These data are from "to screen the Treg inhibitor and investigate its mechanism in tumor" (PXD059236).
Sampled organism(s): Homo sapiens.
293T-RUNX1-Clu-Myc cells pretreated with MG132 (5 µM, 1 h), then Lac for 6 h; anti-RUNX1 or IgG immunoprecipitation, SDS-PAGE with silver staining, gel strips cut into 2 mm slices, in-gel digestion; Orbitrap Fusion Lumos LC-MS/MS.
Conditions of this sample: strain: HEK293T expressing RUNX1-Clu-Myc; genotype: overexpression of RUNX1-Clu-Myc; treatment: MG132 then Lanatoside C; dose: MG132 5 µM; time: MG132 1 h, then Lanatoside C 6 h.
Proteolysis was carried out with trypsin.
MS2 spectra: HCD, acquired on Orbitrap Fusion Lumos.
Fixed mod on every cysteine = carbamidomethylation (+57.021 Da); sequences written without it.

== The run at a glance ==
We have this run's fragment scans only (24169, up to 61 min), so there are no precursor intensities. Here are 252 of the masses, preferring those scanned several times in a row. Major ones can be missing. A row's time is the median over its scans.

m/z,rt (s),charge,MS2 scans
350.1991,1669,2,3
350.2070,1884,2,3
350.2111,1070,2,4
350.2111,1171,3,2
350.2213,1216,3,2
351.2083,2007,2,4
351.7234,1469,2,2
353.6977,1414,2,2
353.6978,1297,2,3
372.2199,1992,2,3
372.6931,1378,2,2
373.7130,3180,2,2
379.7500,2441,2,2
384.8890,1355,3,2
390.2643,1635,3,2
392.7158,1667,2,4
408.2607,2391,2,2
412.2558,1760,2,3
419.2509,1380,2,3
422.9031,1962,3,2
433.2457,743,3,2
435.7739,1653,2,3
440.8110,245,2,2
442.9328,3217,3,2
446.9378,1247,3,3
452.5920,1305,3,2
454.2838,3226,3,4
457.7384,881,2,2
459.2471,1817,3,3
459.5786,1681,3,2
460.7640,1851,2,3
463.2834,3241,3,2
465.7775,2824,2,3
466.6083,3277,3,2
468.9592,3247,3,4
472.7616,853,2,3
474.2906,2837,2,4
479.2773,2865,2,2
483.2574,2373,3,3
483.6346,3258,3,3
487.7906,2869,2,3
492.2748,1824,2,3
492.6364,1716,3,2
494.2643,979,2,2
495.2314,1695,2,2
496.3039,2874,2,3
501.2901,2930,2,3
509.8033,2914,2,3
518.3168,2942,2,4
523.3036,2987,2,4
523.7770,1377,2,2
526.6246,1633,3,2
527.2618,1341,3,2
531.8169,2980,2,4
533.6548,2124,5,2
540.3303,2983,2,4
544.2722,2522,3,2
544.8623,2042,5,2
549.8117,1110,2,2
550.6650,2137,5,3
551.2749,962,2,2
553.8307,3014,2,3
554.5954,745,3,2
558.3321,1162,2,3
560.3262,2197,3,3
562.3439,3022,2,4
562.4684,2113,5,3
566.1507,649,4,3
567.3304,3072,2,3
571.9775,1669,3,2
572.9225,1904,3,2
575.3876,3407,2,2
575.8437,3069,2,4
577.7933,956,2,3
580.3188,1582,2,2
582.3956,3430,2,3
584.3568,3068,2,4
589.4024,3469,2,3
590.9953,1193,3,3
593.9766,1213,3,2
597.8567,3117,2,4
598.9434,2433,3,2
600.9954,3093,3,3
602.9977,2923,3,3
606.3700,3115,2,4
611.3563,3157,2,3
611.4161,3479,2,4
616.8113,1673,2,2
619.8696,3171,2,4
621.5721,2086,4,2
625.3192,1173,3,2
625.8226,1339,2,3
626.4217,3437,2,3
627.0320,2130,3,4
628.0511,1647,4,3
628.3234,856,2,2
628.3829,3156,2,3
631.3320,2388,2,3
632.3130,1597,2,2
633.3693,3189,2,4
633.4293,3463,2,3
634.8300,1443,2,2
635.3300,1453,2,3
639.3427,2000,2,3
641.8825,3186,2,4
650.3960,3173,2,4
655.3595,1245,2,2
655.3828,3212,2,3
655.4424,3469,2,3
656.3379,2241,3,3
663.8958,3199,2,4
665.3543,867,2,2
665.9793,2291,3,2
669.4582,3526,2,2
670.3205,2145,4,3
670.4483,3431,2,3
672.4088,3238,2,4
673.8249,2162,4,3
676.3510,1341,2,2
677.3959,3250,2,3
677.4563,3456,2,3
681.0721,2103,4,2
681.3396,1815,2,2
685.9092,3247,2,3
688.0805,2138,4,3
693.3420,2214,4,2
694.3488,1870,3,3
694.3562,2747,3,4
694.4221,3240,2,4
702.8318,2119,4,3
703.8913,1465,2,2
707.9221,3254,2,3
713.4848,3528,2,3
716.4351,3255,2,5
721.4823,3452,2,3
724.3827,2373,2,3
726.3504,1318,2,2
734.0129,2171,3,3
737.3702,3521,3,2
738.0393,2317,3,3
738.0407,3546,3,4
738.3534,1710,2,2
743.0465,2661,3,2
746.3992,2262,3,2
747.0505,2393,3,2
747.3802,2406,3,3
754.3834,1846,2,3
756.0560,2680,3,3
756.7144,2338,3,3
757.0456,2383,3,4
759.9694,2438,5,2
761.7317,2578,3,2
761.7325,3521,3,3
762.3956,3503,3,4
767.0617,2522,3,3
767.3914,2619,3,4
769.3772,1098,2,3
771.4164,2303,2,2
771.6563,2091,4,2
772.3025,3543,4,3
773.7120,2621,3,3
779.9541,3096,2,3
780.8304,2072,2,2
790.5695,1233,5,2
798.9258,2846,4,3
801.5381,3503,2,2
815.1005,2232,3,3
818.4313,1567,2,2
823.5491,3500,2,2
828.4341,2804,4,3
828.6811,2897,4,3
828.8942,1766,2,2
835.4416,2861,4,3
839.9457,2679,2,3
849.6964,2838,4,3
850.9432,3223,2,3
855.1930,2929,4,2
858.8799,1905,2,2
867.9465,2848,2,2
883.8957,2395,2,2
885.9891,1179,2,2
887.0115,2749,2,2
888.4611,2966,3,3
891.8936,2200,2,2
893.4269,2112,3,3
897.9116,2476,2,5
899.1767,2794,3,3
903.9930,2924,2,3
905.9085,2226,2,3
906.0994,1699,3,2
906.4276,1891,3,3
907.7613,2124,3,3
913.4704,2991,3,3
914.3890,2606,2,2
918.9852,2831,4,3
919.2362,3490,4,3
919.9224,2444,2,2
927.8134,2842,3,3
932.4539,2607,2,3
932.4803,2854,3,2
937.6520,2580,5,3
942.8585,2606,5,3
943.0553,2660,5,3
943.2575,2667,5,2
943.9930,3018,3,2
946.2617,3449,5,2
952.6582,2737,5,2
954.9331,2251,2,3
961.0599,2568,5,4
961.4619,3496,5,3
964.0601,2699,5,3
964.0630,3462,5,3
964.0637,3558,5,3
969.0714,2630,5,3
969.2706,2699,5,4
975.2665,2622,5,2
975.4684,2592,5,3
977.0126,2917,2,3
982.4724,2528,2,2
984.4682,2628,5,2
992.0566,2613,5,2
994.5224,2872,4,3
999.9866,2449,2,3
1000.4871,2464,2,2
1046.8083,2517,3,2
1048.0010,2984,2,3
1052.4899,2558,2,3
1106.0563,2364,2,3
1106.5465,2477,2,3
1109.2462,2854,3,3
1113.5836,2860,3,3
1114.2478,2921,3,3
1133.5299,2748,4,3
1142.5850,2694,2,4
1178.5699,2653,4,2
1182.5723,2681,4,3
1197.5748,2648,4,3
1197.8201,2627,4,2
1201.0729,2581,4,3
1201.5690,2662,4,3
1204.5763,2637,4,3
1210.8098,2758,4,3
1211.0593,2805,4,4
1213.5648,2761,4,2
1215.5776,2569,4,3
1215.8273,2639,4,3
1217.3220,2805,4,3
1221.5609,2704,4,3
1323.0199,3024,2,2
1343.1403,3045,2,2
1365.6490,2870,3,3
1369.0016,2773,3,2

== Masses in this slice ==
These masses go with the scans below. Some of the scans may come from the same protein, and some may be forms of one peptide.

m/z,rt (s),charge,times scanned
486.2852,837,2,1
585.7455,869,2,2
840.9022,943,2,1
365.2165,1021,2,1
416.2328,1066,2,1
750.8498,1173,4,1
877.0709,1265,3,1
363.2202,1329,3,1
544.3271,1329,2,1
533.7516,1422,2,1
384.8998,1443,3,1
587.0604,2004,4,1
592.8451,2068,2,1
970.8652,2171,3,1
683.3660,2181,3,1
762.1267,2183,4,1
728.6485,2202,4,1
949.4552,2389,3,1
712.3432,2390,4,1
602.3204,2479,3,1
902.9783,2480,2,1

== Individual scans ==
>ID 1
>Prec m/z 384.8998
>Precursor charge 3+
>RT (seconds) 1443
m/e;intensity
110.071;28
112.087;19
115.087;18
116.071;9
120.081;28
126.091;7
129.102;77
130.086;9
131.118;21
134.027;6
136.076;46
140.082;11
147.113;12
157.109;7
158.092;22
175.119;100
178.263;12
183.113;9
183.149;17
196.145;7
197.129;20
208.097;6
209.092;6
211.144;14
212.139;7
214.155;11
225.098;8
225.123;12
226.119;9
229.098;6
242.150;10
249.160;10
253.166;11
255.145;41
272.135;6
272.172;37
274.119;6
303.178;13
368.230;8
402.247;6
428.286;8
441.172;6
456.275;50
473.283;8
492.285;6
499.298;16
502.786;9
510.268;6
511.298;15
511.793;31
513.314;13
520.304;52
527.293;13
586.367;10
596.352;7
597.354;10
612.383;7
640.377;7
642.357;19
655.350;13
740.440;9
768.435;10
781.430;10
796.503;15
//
Peaks accounted for: y1 +R 175.12; y2 +P 272.17; y4 +QL 513.31; y5 +E 642.36; y7^2 +LR 456.28; y8^2 +Q 520.30; b2 +IQ 242.15; b5 +LRE 640.38; b6 +Q 768.44; y1-18 157.11; y1-17 158.09; y2-17 255.15; y3-17 368.23; y6-17 781.43; y8-18^2 511.30; y8-17^2 511.79; b2-17 225.12; a2 214.16; a5 612.38; a6 740.44; internal LP-28 183.15; internal LP 211.14; internal QLRE 527.29; Imm-R-17 112.09
Call: IQLREQLPR - high
Probable second peptide in the scan: DTSHIPPLNR [z=3] - y3 402.25; b4 441.17; y4 499.30; y5 596.35

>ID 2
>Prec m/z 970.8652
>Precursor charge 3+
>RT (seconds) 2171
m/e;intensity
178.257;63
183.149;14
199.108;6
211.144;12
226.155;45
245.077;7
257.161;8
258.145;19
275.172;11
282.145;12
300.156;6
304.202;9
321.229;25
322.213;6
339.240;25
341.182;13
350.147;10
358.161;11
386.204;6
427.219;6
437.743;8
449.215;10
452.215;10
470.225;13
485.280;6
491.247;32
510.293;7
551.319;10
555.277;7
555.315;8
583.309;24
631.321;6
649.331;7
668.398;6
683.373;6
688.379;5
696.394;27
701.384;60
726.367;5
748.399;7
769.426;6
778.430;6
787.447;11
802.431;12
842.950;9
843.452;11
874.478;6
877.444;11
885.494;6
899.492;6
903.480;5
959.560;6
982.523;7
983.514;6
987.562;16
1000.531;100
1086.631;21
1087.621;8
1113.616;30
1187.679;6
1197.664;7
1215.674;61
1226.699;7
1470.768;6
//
Peaks accounted for: y2 +QK 275.17; y4 +SE 491.25; y6 +PI 701.38; y7 +T 802.43; y8 +T 903.48; y9 +P 1000.53; y10 +L 1113.62; y11 +I 1226.70; y13 +DE 1470.77; b2 +KP 226.16; b3 +L 339.24; b5 +PD 551.32; b6 +H 688.38; b7 +V 787.45; b8 +S 874.48; b8^2 437.74; b9 +I 987.56; b10 +V 1086.63; b11 +E 1215.67; b14^2 +PKD 778.43; b15^2 +E 842.95; b16^2 +I 899.49; y2-18 257.16; y2-17 258.15; y3-18 386.20; y6-18 683.37; y9-18 982.52; y9-17 983.51; b3-18 321.23; b3-17 322.21; b9-18^2 485.28; b11-18 1197.66; a11 1187.68; internal PL-28 183.15; internal PT 199.11; internal PL 211.14; internal DE 245.08; internal PTT-18 282.15; internal PTT 300.16; internal PKD 341.18; internal PDH 350.15; internal DEI 358.16; internal PISE 427.22; internal PDHV 449.22; internal EPKD 470.23; internal PTTPI 510.29; internal PISEQ 555.28; internal PKDEI 583.31; internal PDHVSI 649.33; internal PKDEIL 696.39; b15^2 isotope 843.45
Call: KPLPDHVSIVEPKDEILPTTPISEQK - high

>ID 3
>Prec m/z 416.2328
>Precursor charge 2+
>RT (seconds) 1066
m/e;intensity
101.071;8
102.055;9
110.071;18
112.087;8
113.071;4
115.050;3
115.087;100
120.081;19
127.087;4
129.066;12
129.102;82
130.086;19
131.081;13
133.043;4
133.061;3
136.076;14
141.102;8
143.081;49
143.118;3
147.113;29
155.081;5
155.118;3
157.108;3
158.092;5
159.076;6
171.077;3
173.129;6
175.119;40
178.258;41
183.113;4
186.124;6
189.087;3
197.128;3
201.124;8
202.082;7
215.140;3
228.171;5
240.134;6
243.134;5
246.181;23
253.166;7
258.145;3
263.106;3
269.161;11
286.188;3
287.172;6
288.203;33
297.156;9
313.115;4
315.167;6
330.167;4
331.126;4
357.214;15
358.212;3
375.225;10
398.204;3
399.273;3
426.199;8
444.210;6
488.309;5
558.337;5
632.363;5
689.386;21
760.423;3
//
Peaks accounted for: y1 +R 175.12; y5 632.36; y6 +G 689.39; y7 +A 760.42; b2 +AA 143.08; b4 +GP 297.16; y1-18 157.11; y1-17 158.09; a2 115.09; a4 269.16; Imm-R-17 112.09; Imm-F 120.08
Call: AAGPGRFR - medium; else ASGQLIDK - very low
The evidence is split between these peptides.

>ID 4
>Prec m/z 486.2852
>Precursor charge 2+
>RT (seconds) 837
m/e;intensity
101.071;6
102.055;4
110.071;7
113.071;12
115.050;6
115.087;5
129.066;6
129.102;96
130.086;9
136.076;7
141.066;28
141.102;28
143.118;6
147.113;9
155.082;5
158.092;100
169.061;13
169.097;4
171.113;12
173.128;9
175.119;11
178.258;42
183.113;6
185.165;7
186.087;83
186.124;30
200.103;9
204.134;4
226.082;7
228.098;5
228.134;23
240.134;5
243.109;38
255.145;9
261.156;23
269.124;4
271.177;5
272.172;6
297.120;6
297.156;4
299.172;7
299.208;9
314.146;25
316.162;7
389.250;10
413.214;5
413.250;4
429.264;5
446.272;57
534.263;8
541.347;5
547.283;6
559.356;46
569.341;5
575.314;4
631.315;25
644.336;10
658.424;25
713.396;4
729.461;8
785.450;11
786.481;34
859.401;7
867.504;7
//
Peaks accounted for: y1 +K 147.11; y2 +G 204.13; y3 +G 261.16; y4 +K 389.25; y5 +G 446.27; y6 +I 559.36; y7 +V 658.42; y8 +A 729.46; y9 +G 786.48; y10^2 +A 429.26; b2 +NA 186.09; b3 +G 243.11; b4 +A 314.15; b5 +V 413.21; y1-18 129.10; y1-17 130.09; y2-18 186.12; b2-17 169.06; b3-17 226.08; b4-17 297.12; a2 158.09; internal AG-28 101.07; internal GG 115.05; internal AG 129.07; internal AV-28 143.12; internal AV 171.11; internal AGA 200.10; internal GAV 228.13; internal AGAV 299.17; internal IGK 299.21
Call: NAGAVIGKGGK - high

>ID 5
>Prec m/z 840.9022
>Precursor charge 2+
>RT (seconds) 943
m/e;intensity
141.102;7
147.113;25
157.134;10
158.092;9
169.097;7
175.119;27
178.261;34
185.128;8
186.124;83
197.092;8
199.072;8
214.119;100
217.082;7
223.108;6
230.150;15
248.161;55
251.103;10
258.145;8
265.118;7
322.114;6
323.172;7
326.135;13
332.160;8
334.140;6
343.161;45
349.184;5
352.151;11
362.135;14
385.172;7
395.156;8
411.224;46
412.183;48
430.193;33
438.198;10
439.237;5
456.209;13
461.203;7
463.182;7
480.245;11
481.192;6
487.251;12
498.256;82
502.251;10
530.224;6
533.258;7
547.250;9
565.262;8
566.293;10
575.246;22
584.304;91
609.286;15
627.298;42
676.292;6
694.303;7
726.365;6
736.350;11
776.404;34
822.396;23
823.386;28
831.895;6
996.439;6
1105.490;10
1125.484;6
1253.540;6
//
Peaks accounted for: y1 +R 175.12; y3 +SS 349.18; y8 996.44; y9 +E 1125.48; y10 +Q 1253.54; b2 +AL 185.13; b9 1105.49; y1-17 158.09; y3-17 332.16; a2 157.13; precursor-18^2 831.90
Call: ALSRQEM[Dioxidation]QEVQSSR - low

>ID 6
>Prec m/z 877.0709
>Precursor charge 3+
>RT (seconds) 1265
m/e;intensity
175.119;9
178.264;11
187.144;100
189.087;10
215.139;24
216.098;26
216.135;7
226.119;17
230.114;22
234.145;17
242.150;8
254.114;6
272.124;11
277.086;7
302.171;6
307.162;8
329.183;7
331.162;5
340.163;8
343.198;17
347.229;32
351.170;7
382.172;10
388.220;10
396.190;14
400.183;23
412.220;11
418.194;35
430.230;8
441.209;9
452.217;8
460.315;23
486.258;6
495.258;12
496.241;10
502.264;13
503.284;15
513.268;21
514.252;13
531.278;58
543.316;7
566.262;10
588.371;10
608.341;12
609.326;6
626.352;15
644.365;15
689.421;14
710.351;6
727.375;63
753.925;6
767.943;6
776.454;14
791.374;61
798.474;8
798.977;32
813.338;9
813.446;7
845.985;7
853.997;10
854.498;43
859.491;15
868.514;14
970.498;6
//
Peaks accounted for: y3 +GM[Oxidation]K 351.17; y4 +T 452.22; y5 +N 566.26; y7 +PQ 791.37; y7^2 396.19; b2 +TI 215.14; b3 +S 302.17; b4 +Q 430.23; b5 +I 543.32; y4-64 388.22; y5-64 502.26; y7-64 727.38; y10-64 970.50; b4-18 412.22; a2 187.14; internal ISQ 329.18; internal PQN 340.16; internal PQNT 441.21
Call: TISQIKSESEM[Oxidation]ETDSGVPQNTGM[Oxidation]K - fairly high

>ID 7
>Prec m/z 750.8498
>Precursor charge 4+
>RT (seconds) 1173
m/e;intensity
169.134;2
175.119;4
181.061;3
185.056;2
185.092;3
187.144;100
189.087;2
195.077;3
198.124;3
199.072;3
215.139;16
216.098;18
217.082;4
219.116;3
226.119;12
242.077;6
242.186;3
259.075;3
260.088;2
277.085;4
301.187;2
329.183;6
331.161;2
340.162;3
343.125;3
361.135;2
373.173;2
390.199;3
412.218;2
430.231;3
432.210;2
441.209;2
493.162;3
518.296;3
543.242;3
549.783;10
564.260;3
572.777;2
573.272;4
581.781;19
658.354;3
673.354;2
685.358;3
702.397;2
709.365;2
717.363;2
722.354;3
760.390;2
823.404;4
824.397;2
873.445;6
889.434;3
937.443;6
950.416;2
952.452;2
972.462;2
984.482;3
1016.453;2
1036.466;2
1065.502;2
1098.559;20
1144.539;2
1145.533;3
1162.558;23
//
Against scan 6, this peptide measures about 371.18 Da heavier. The peaks in common include scan 6's b2 and b4. Shifted by that mass, divided by the ion's charge: that scan's y3 to 722.35 (y6 here), y4 to 823.40 (y7 here), y5 to 937.44 (y8 here), y7 to 1162.56 (y10 here), y7^2 to 581.78 (y10^2 here).
Peaks accounted for: y3 +NEK 390.20; y4 +K 518.30; y6 +GM[Oxidation] 722.35; y7 +T 823.40; y8 +N 937.44; y9 +Q 1065.50; y10 +P 1162.56; y10^2 581.78; b2 +TI 215.14; b4 +SQ 430.23; y3-17 373.17; y6-64 658.35; y8-64 873.45; y10-64 1098.56; y10-18 1144.54; y10-17 1145.53; y10-64^2 549.78; y10-18^2 572.78; y10-17^2 573.27; b4-18 412.22; a2 187.14; internal SE-28 189.09; internal PQ-28 198.12; internal SE-18 199.07; internal SQ 216.10; internal SE 217.08; internal PQ 226.12; internal DSG-18 242.08; internal IK 242.19; internal EM[Oxidation]-18 259.08; internal DSG 260.09; internal EM[Oxidation] 277.09; internal ISQ 329.18; internal PQN 340.16; internal TDSG 361.14; internal KSES 432.21; internal PQNT 441.21; internal ESEM[Oxidation] 493.16
Call: TISQIKSESEM[Oxidation]ETDSGVPQNTGM[Oxidation]KNEK - fairly high

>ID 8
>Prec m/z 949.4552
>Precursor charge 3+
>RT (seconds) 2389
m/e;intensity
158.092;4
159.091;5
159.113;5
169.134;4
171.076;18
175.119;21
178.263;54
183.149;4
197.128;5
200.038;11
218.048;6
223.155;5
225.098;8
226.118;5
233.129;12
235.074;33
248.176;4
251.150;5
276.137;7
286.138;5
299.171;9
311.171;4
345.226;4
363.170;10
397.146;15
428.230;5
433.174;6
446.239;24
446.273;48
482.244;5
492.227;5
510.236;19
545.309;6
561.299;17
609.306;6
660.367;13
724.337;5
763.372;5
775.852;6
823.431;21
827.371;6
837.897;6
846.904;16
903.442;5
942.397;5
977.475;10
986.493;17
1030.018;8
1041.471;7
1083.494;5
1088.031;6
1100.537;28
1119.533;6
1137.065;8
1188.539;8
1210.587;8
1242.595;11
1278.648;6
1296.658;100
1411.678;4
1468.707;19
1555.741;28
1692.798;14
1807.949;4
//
Peaks accounted for: y1 +R 175.12; y3 +AV 345.23; y4 +T 446.27; y5 +D 561.30; y6 +V 660.37; y7 +Y 823.43; y8 +Y 986.49; y9 +N 1100.54; y11 +PV 1296.66; y12 +D 1411.68; y13 +G 1468.71; y14 +S 1555.74; y15 +H 1692.80; y15^2 846.90; y16^2 +I 903.44; y20^2 1119.53; y22^2 +FV 1242.60; b2 +SM[Oxidation] 235.07; b3 +K 363.17; b4 +F 510.24; b5 +V 609.31; b6 +D 724.34; b9 +GLM[Oxidation] 1041.47; b14^2 775.85; y1-17 158.09; y11-18 1278.65; y15-18^2 837.90; b2-64 171.08; b3-64 299.17; b4-64 446.24; b4-18 492.23; b5-64 545.31; b9-64 977.48; a4 482.24; internal PV-28 169.13; internal PV 197.13; internal IH-28 223.16; internal HS 225.10; internal IH 251.15; internal M[Oxidation]K 276.14; internal DGL 286.14; internal PVN 311.17; internal HSGD 397.15; internal DGLM[Oxidation] 433.17
Call: SM[Oxidation]KFVDGLM[Oxidation]IHSGDPVNYYVDTAVR - high

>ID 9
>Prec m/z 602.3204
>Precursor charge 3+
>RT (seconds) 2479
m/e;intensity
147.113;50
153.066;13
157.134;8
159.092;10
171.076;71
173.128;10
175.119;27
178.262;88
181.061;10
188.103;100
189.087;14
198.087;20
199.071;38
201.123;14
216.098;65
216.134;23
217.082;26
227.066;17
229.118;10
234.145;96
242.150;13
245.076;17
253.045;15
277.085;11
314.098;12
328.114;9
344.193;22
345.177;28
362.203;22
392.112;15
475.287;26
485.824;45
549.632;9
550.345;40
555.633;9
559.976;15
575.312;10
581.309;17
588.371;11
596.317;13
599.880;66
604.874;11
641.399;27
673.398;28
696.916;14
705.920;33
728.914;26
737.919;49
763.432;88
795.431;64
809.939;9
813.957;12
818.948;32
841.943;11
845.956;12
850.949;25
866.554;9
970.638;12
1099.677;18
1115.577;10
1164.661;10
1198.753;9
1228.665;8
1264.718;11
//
Peaks accounted for: y1 +K 147.11; y2 +S 234.15; y3 +Q 362.20; y4 +L 475.29; y5 +L 588.37; y8 +LRI 970.64; y8^2 485.82; y9 +E 1099.68; y9^2 550.35; y10 +V 1198.75; y10^2 599.88; y11^2 +M[Oxidation] 673.40; y12^2 +E 737.92; y13^2 +D 795.43; y14^2 +T 845.96; b2 +NT 216.10; y2-18 216.13; y3-18 344.19; y3-17 345.18; y11-64^2 641.40; y12-64^2 705.92; y12-18^2 728.91; y13-64^2 763.43; y14-64^2 813.96; b2-18 198.09; b2-17 199.07; b3-17 314.10; a2 188.10; precursor-18^3 596.32; internal TD-28 189.09; internal VE-28 201.12; internal TD 217.08; internal DE-18 227.07; internal VE 229.12; internal LQ 242.15; internal DE 245.08; internal EM[Oxidation] 277.09; internal DEM[Oxidation] 392.11
Call: NTDEM[Oxidation]VELRILLQSK - high

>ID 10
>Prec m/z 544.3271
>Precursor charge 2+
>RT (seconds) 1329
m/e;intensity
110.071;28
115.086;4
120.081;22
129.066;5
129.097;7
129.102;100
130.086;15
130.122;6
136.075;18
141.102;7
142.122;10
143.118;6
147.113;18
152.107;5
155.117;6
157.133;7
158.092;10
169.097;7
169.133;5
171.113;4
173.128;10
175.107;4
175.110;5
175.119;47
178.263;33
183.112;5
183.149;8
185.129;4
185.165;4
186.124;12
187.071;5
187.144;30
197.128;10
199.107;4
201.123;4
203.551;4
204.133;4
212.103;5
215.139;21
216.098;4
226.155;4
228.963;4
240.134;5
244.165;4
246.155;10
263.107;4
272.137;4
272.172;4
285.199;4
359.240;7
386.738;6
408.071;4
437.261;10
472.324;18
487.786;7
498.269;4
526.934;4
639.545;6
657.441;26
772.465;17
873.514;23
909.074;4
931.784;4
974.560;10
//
Peaks accounted for: y1 +R 175.12; y2 +A 246.16; y3 +I 359.24; y4 +L 472.32; y6 +GK 657.44; y7 +D 772.47; y7^2 386.74; y8 +T 873.51; y8^2 437.26; y9 +T 974.56; y9^2 487.79; b2 +LT 215.14; y1-17 158.09; b2-18 197.13; a2 187.14
Call: LTTDGKLIAR - high

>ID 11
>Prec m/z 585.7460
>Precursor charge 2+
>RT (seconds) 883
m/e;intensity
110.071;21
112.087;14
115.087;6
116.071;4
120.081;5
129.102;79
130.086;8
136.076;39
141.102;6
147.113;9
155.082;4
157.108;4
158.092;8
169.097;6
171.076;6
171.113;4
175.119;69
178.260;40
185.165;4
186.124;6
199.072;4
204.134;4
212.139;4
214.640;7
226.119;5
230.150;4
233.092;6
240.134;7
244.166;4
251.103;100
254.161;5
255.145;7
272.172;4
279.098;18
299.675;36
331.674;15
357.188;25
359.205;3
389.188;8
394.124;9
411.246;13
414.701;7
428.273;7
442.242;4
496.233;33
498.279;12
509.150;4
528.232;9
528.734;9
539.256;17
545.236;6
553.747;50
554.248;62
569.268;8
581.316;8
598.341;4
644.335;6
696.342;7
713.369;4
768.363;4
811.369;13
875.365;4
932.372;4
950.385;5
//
Peaks accounted for: y1 +R 175.12; y3 +PR 428.27; y5^2 +M[Oxidation]S 331.67; y6^2 +D 389.19; y8^2 +YD 528.23; b2 +DY 279.10; b3 +D 394.12; b4 +D 509.15; y1-18 157.11; y1-17 158.09; y3-17 411.25; y4-17 498.28; y5-64 598.34; y5-18 644.34; y5-64^2 299.68; y6-64 713.37; y6-64^2 357.19; y7-17 875.37; y8-64^2 496.23; b8-64 932.37; a2 251.10; precursor-64^2 553.75; Imm-R-17 112.09; Imm-Y 136.08; y8^2 isotope 528.73; precursor-64^2 isotope 554.25
Call: DYDDM[Oxidation]SPRR - high

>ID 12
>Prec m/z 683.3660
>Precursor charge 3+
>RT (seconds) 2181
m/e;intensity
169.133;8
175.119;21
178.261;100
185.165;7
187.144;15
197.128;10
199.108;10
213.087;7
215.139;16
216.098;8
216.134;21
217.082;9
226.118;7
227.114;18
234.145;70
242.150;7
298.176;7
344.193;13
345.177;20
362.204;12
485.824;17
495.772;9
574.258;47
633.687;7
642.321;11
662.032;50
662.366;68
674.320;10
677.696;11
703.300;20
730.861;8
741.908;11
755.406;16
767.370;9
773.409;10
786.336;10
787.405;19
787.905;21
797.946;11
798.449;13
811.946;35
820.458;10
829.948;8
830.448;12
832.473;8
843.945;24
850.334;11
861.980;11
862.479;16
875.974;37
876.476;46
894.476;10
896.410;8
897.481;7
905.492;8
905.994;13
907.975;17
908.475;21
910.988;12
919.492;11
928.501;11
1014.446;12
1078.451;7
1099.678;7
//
Against scan 9, the neutral mass is about 243.14 Da heavier. Shared peaks include scan 9's y2, y3, y8^2 and y9.
Peaks accounted for: y2 +SK 234.15; y3 +Q 362.20; y8^2 485.82; y9 +E 1099.68; b5 574.26; b6 +E 703.30; b7 +M[Oxidation] 850.33; b9 +VE 1078.45; b11^2 +LR 674.32; b12^2 +I 730.86; b13^2 +L 787.41; b14^2 +L 843.95; b15^2 +Q 907.98; y2-18 216.13; y3-18 344.19; y3-17 345.18; b2-17 227.11; b7-64 786.34; b9-64 1014.45; precursor-64^3 662.03; precursor-64^3 isotope 662.37; b13^2 isotope 787.91; b15^2 isotope 908.48
Call: SRNTDEM[Oxidation]VELRILLQSK - high

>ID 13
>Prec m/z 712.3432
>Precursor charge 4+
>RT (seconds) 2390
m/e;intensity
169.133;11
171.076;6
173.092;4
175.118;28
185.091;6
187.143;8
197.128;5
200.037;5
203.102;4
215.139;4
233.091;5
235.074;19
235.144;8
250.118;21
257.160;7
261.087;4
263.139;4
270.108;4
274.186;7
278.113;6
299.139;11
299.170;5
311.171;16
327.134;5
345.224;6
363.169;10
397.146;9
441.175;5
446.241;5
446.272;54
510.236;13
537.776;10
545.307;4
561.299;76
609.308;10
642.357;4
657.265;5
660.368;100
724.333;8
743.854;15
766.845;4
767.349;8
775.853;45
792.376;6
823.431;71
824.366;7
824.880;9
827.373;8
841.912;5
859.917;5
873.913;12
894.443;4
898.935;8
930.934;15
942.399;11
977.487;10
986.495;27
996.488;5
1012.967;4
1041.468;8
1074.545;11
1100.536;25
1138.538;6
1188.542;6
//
The same neutral mass as scan 8, at another charge and at about the same time. The peaks in common include that scan's y1, y3, y4, y5, y6, y7, y8 and y9.
Peaks accounted for: y1 +R 175.12; y2 +V 274.19; y3 +A 345.22; y4 +T 446.27; y5 +D 561.30; y6 +V 660.37; y7 +Y 823.43; y8 +Y 986.50; y9 +N 1100.54; b2 +SM[Oxidation] 235.07; b3 +K 363.17; b4 +F 510.24; b5 +V 609.31; b6 +D 724.33; b8 +GL 894.44; b9 +M[Oxidation] 1041.47; b14^2 775.85; b16^2 +PV 873.91; b17^2 +N 930.93; y2-17 257.16; y6-18 642.36; b2-64 171.08; b3-64 299.17; b4-64 446.24; b5-64 545.31; b14-18^2 766.85; internal PV-28 169.13; internal TA 173.09; internal PV 197.13; internal YV-28 235.14; internal NY-28 250.12; internal YV 263.14; internal GDP 270.11; internal NY 278.11; internal YY-28 299.14; internal PVN 311.17; internal YY 327.13; internal HSGD 397.15; internal NYY 441.18
Call: SM[Oxidation]KFVDGLM[Oxidation]IHSGDPVNYYVDTAVR - high

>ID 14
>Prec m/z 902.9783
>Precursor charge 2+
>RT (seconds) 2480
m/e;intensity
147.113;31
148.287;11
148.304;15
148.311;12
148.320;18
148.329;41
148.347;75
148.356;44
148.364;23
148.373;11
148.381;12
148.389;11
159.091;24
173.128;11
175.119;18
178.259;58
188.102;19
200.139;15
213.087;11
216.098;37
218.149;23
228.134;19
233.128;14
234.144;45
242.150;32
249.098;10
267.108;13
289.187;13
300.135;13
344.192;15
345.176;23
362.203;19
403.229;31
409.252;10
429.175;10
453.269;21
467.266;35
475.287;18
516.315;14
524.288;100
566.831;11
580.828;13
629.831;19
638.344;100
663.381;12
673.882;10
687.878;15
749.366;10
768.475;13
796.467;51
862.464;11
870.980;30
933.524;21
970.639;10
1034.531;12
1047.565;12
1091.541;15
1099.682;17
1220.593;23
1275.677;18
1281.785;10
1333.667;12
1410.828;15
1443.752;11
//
Same neutral mass as scan 9, at another charge and at about the same time. The peaks in common include that scan's b2, y1, y2, y3, y4, y8 and y9.
Peaks accounted for: y1 +K 147.11; y2 +S 234.14; y3 +Q 362.20; y4 +L 475.29; y8 970.64; y9 +E 1099.68; b2 +NT 216.10; b12 1443.75; y3-18 344.19; y3-17 345.18; y11-64 1281.79; y12-64 1410.83; a2 188.10; precursor-64^2 870.98
Call: NTDEM[Oxidation]VELRILLQSK - high

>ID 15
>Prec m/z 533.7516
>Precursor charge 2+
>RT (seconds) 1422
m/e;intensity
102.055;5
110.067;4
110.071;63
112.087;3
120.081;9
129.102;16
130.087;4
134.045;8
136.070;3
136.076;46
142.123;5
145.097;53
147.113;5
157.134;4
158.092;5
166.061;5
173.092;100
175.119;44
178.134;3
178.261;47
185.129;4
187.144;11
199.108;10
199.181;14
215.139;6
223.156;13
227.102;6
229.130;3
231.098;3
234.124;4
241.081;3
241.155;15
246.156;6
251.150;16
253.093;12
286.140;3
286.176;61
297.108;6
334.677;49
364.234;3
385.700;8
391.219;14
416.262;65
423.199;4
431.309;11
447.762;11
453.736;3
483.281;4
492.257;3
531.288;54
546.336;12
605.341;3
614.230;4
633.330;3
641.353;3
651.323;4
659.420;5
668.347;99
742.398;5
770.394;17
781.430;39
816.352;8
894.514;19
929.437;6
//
Peaks accounted for: y1 +D 134.05; y2 +Y 297.11; y6 816.35; y7 +I 929.44; b2 +HI 251.15; b5 +RFS 641.35; b6 +E 770.39; b6^2 385.70; a2 223.16; a6 742.40; Imm-E 102.06; Imm-H 110.07; Imm-R-17 112.09; Imm-F 120.08; Imm-Y 136.08
Call: HIRFSEYD - high
Probable second peptide in the scan: TALIHDGLAR [z=2] - b2 173.09; y1 175.12; y2 246.16; b3 286.18; y4 416.26; y5 531.29; y6 668.35; y7 781.43; y8 894.51

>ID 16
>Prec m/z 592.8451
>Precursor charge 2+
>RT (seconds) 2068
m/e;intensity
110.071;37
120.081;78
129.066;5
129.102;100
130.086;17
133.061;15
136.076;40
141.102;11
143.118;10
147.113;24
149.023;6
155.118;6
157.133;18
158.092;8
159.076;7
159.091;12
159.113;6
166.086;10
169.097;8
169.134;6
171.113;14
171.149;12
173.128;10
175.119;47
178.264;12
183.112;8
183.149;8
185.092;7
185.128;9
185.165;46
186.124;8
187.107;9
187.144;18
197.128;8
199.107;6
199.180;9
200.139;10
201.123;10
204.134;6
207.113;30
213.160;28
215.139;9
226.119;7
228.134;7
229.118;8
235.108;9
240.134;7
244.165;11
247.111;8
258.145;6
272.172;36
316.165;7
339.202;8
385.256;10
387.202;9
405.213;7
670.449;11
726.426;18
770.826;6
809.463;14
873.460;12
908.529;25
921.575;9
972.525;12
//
Peaks accounted for: y1 +R 175.12; y2 +P 272.17; y3 +L 385.26; y6 +NNL 726.43; y7 +M[Oxidation] 873.46; y8 +V 972.53; b2 +IV 213.16; y1-17 158.09; y7-64 809.46; y8-64 908.53; a2 185.17
Call: IVVM[Oxidation]NNLLPR - high

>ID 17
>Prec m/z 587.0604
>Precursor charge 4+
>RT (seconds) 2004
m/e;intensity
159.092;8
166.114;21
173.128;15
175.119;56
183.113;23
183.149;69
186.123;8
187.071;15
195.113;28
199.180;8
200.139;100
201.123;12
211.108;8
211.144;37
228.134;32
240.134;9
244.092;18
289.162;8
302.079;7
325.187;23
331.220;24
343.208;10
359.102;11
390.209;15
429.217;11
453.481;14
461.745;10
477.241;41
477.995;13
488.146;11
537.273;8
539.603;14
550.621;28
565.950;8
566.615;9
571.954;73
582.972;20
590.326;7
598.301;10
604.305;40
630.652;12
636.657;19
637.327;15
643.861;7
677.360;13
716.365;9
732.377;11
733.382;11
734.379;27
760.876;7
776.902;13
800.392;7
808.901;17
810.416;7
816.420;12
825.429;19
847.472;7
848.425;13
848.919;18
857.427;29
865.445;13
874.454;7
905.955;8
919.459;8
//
Peaks accounted for: y1 +R 175.12; y2 +R 331.22; y2^2 166.11; y14^2 808.90; y14^3 539.60; y15^2 +P 857.43; y15^3 571.95; y16^2 +P 905.96; y16^3 604.31; y17^3 +P 636.66; b2 +NL 228.13; b3 +P 325.19; y3-17 429.22; y14-64^2 776.90; y14-17^2 800.39; y15-64^2 825.43; y15-18^2 848.43; y15-17^2 848.92; b2-17 211.11; a2 200.14; internal LP-28 183.15; internal PP 195.11; internal LP 211.14
Call: NLPLPPPPPPRGGDLM[Oxidation]AYDRR - fairly high

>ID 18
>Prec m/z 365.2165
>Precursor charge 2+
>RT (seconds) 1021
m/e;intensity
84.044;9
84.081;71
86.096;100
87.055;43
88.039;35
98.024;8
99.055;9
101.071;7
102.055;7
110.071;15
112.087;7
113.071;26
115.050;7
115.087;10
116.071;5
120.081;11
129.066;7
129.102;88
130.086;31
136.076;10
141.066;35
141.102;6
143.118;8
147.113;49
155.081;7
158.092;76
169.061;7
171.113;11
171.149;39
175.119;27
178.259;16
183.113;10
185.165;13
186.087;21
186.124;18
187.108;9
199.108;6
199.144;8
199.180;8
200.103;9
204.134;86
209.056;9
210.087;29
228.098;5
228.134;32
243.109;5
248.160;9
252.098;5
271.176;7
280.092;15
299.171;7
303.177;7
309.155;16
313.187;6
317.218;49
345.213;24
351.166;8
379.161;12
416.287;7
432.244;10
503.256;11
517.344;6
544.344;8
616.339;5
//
Compared with scan 4, the neutral mass is about 242.14 Da lighter. Shared peaks include scan 4's b2, b3, y1 and y2. Moved by the same mass: scan 4's y6 to 317.22 (y3 here), y7 to 416.29 (y4 here), y9 to 544.34 (y6 here).
Peaks accounted for: y1 +K 147.11; y2 +G 204.13; y3 +I 317.22; y4 +V 416.29; y6 +GA 544.34; b2 +NA 186.09; b3 +G 243.11; y1-18 129.10; y1-17 130.09; y2-18 186.12; y2-17 187.11; b2-17 169.06; a1 87.06; a2 158.09; internal AGA 200.10; internal GAV 228.13; internal AGAV 299.17; Imm-K-17 84.08; Imm-L/I 86.10
Call: NAGAVIGK - high

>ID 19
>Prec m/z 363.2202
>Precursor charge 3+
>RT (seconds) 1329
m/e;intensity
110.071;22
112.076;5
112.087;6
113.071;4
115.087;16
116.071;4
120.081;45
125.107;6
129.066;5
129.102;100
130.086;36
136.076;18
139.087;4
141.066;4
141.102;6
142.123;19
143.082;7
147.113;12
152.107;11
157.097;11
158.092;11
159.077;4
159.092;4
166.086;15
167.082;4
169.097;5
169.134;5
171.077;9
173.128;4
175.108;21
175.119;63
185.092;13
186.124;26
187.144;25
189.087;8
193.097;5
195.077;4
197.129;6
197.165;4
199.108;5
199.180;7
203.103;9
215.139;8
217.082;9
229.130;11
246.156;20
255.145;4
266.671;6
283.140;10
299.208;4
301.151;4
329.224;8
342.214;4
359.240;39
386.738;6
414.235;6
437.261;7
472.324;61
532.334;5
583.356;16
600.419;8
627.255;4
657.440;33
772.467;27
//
The same neutral mass as scan 10, at another charge and at about the same time. Recurring here: that scan's y1, y2, y3, y4, y6, y7, y7^2 and y8^2.
Peaks accounted for: y1 +R 175.12; y2 +A 246.16; y3 +I 359.24; y4 +L 472.32; y5 +K 600.42; y6 +G 657.44; y6^2 329.22; y7 +D 772.47; y7^2 386.74; y8^2 +T 437.26; b2 +LT 215.14; y1-17 158.09; y2-17 229.13; y3-17 342.21; b2-18 197.13; a2 187.14; internal GKL 299.21; internal DGK 301.15; internal DGKL 414.24; Imm-R-17 112.09
Call: LTTDGKLIAR - high

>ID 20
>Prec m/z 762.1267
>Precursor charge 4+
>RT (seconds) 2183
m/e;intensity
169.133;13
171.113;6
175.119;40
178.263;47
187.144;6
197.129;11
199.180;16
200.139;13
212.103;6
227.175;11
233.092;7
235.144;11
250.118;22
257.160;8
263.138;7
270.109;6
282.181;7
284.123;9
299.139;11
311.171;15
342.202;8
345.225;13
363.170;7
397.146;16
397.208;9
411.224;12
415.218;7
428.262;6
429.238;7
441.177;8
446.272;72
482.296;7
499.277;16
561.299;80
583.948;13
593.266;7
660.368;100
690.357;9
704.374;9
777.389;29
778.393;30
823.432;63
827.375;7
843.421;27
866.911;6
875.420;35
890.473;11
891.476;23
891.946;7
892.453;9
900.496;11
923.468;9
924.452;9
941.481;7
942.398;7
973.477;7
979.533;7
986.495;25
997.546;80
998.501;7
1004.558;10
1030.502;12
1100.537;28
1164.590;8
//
Relative to scan 8, this peptide measures about 199.13 Da heavier. Shared peaks include scan 8's y1, y3, y4, y5, y6, y7, y8 and y9. Moved by the same mass, divided by the ion's charge: that scan's b6 to 923.47 (b8 here), b14^2 to 875.42 (b16^2 here).
Peaks accounted for: y1 +R 175.12; y3 +AV 345.23; y4 +T 446.27; y5 +D 561.30; y6 +V 660.37; y7 +Y 823.43; y8 +Y 986.50; y9 +N 1100.54; b2 +AK 200.14; b8 923.47; b16^2 875.42; b16^3 583.95; b18^2 +PV 973.48; b19^2 +N 1030.50; y2-17 257.16; y4-18 428.26; b16-17^2 866.91; internal PV-28 169.13; internal GL 171.11; internal PV 197.13; internal YV-28 235.14; internal YV 263.14; internal GDP 270.11; internal PVN 311.17; internal KSM[Oxidation] 363.17; internal HSGD 397.15; internal NYY 441.18
Call: AKSM[Oxidation]KFVDGLM[Oxidation]IHSGDPVNYYVDTAVR - fairly high

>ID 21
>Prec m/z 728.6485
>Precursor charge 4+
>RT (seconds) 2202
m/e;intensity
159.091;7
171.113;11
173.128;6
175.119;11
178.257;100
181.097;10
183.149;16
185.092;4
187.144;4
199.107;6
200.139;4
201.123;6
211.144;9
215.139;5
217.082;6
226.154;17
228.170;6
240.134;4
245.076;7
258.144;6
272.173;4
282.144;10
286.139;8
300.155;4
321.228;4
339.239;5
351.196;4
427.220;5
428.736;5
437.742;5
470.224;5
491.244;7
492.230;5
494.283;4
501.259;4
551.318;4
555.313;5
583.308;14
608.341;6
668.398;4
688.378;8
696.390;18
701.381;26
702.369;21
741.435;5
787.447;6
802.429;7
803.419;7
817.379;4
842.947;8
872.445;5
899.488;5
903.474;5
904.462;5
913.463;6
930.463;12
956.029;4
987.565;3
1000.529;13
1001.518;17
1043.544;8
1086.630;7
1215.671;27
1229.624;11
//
Against scan 2, the neutral mass is about 0.99 Da heavier. Recurring here: that scan's b6, b7, b8^2, b9, b10, b11, b15^2 and b16^2. Shifted by that mass: scan 2's y4 to 492.23, y6 to 702.37, y7 to 803.42, y8 to 904.46, y9 to 1001.52.
Peaks accounted for: y4 492.23; y6 +PI 702.37; y7 +T 803.42; y8 +T 904.46; y9 +P 1001.52; y9^2 501.26; b2 +KP 226.15; b3 +L 339.24; b5 +PD 551.32; b6 +H 688.38; b7 +V 787.45; b8^2 +S 437.74; b9 +I 987.57; b9^2 494.28; b10 +V 1086.63; b11 +E 1215.67; b11^2 608.34; b15^2 842.95; b16^2 +I 899.49; b17^2 +L 956.03; y2-18 258.14; b3-18 321.23; b8-18^2 428.74; internal PTT-18 282.14; internal PTT 300.16; internal PISE 427.22; internal EPKD 470.22; internal PKDEI 583.31; internal PKDEIL 696.39
Call: KPLPDHVSIVEPKDEILPTTPISEQ[Deamidated]K - low; else KPLPDHVSIVEPKDEILPTTPISEQK selected as M+1 - very low
A deamidated peptide is hard to tell from a heavier isotope of the unmodified one.

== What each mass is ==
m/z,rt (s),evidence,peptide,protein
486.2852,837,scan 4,NAGAVIGKGGK,HNRNPK
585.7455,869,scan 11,DYDDM[Oxidation]SPRR,HNRNPK
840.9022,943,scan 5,ALSRQEM[Dioxidation]QEVQSSR (only a guess),"HNRNPA2B1, if the peptide is right"
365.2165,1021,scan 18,NAGAVIGK,HNRNPK
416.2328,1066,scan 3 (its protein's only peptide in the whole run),AAGPGRFR (uncertain),"CCDC80, if the peptide is right (rests on one peptide)"
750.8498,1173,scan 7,TISQIKSESEM[Oxidation]ETDSGVPQNTGM[Oxidation]KNEK,LARP7
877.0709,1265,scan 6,TISQIKSESEM[Oxidation]ETDSGVPQNTGM[Oxidation]K,LARP7
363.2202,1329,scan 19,LTTDGKLIAR,LARP7
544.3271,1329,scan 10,LTTDGKLIAR,LARP7
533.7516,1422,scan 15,HIRFSEYD,LARP7
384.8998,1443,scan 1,IQLREQLPR,UTP23
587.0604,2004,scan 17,NLPLPPPPPPRGGDLM[Oxidation]AYDRR,HNRNPK
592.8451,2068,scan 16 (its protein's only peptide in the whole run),IVVM[Oxidation]NNLLPR,PIP5K1A (or a close relative) (rests on one peptide)
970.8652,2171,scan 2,KPLPDHVSIVEPKDEILPTTPISEQK,RPS3
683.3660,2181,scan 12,SRNTDEM[Oxidation]VELRILLQSK,HNRNPK
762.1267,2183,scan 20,AKSM[Oxidation]KFVDGLM[Oxidation]IHSGDPVNYYVDTAVR,RPS3
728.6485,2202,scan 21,KPLPDHVSIVEPKDEILPTTPISEQ[Deamidated]K (uncertain),"RPS3, if the peptide is right"
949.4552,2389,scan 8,SM[Oxidation]KFVDGLM[Oxidation]IHSGDPVNYYVDTAVR,RPS3
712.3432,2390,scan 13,SM[Oxidation]KFVDGLM[Oxidation]IHSGDPVNYYVDTAVR,RPS3
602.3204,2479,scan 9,NTDEM[Oxidation]VELRILLQSK,HNRNPK
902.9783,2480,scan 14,NTDEM[Oxidation]VELRILLQSK,HNRNPK

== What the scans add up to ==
- Scans 2, 8, 13 and 20: 3 peptides of Small ribosomal subunit protein uS3 (RPS3, P23396). These scans cover residues 147-173 and 202-227 of its 243 residues. Scan 21 may belong here too.
- Scans 4, 9, 11, 12, 14, 17 and 18: 6 peptides of Heterogeneous nuclear ribonucleoprotein K (HNRNPK, P61978). These scans cover residues 36-63, 279-287 and 306-326 of its 463 residues.
- Scans 6, 7, 10, 15 and 19: 4 peptides of La-related protein 7 (LARP7, Q4G0J3). These scans cover residues 83-92, 405-431 and 575-582 of its 582 residues.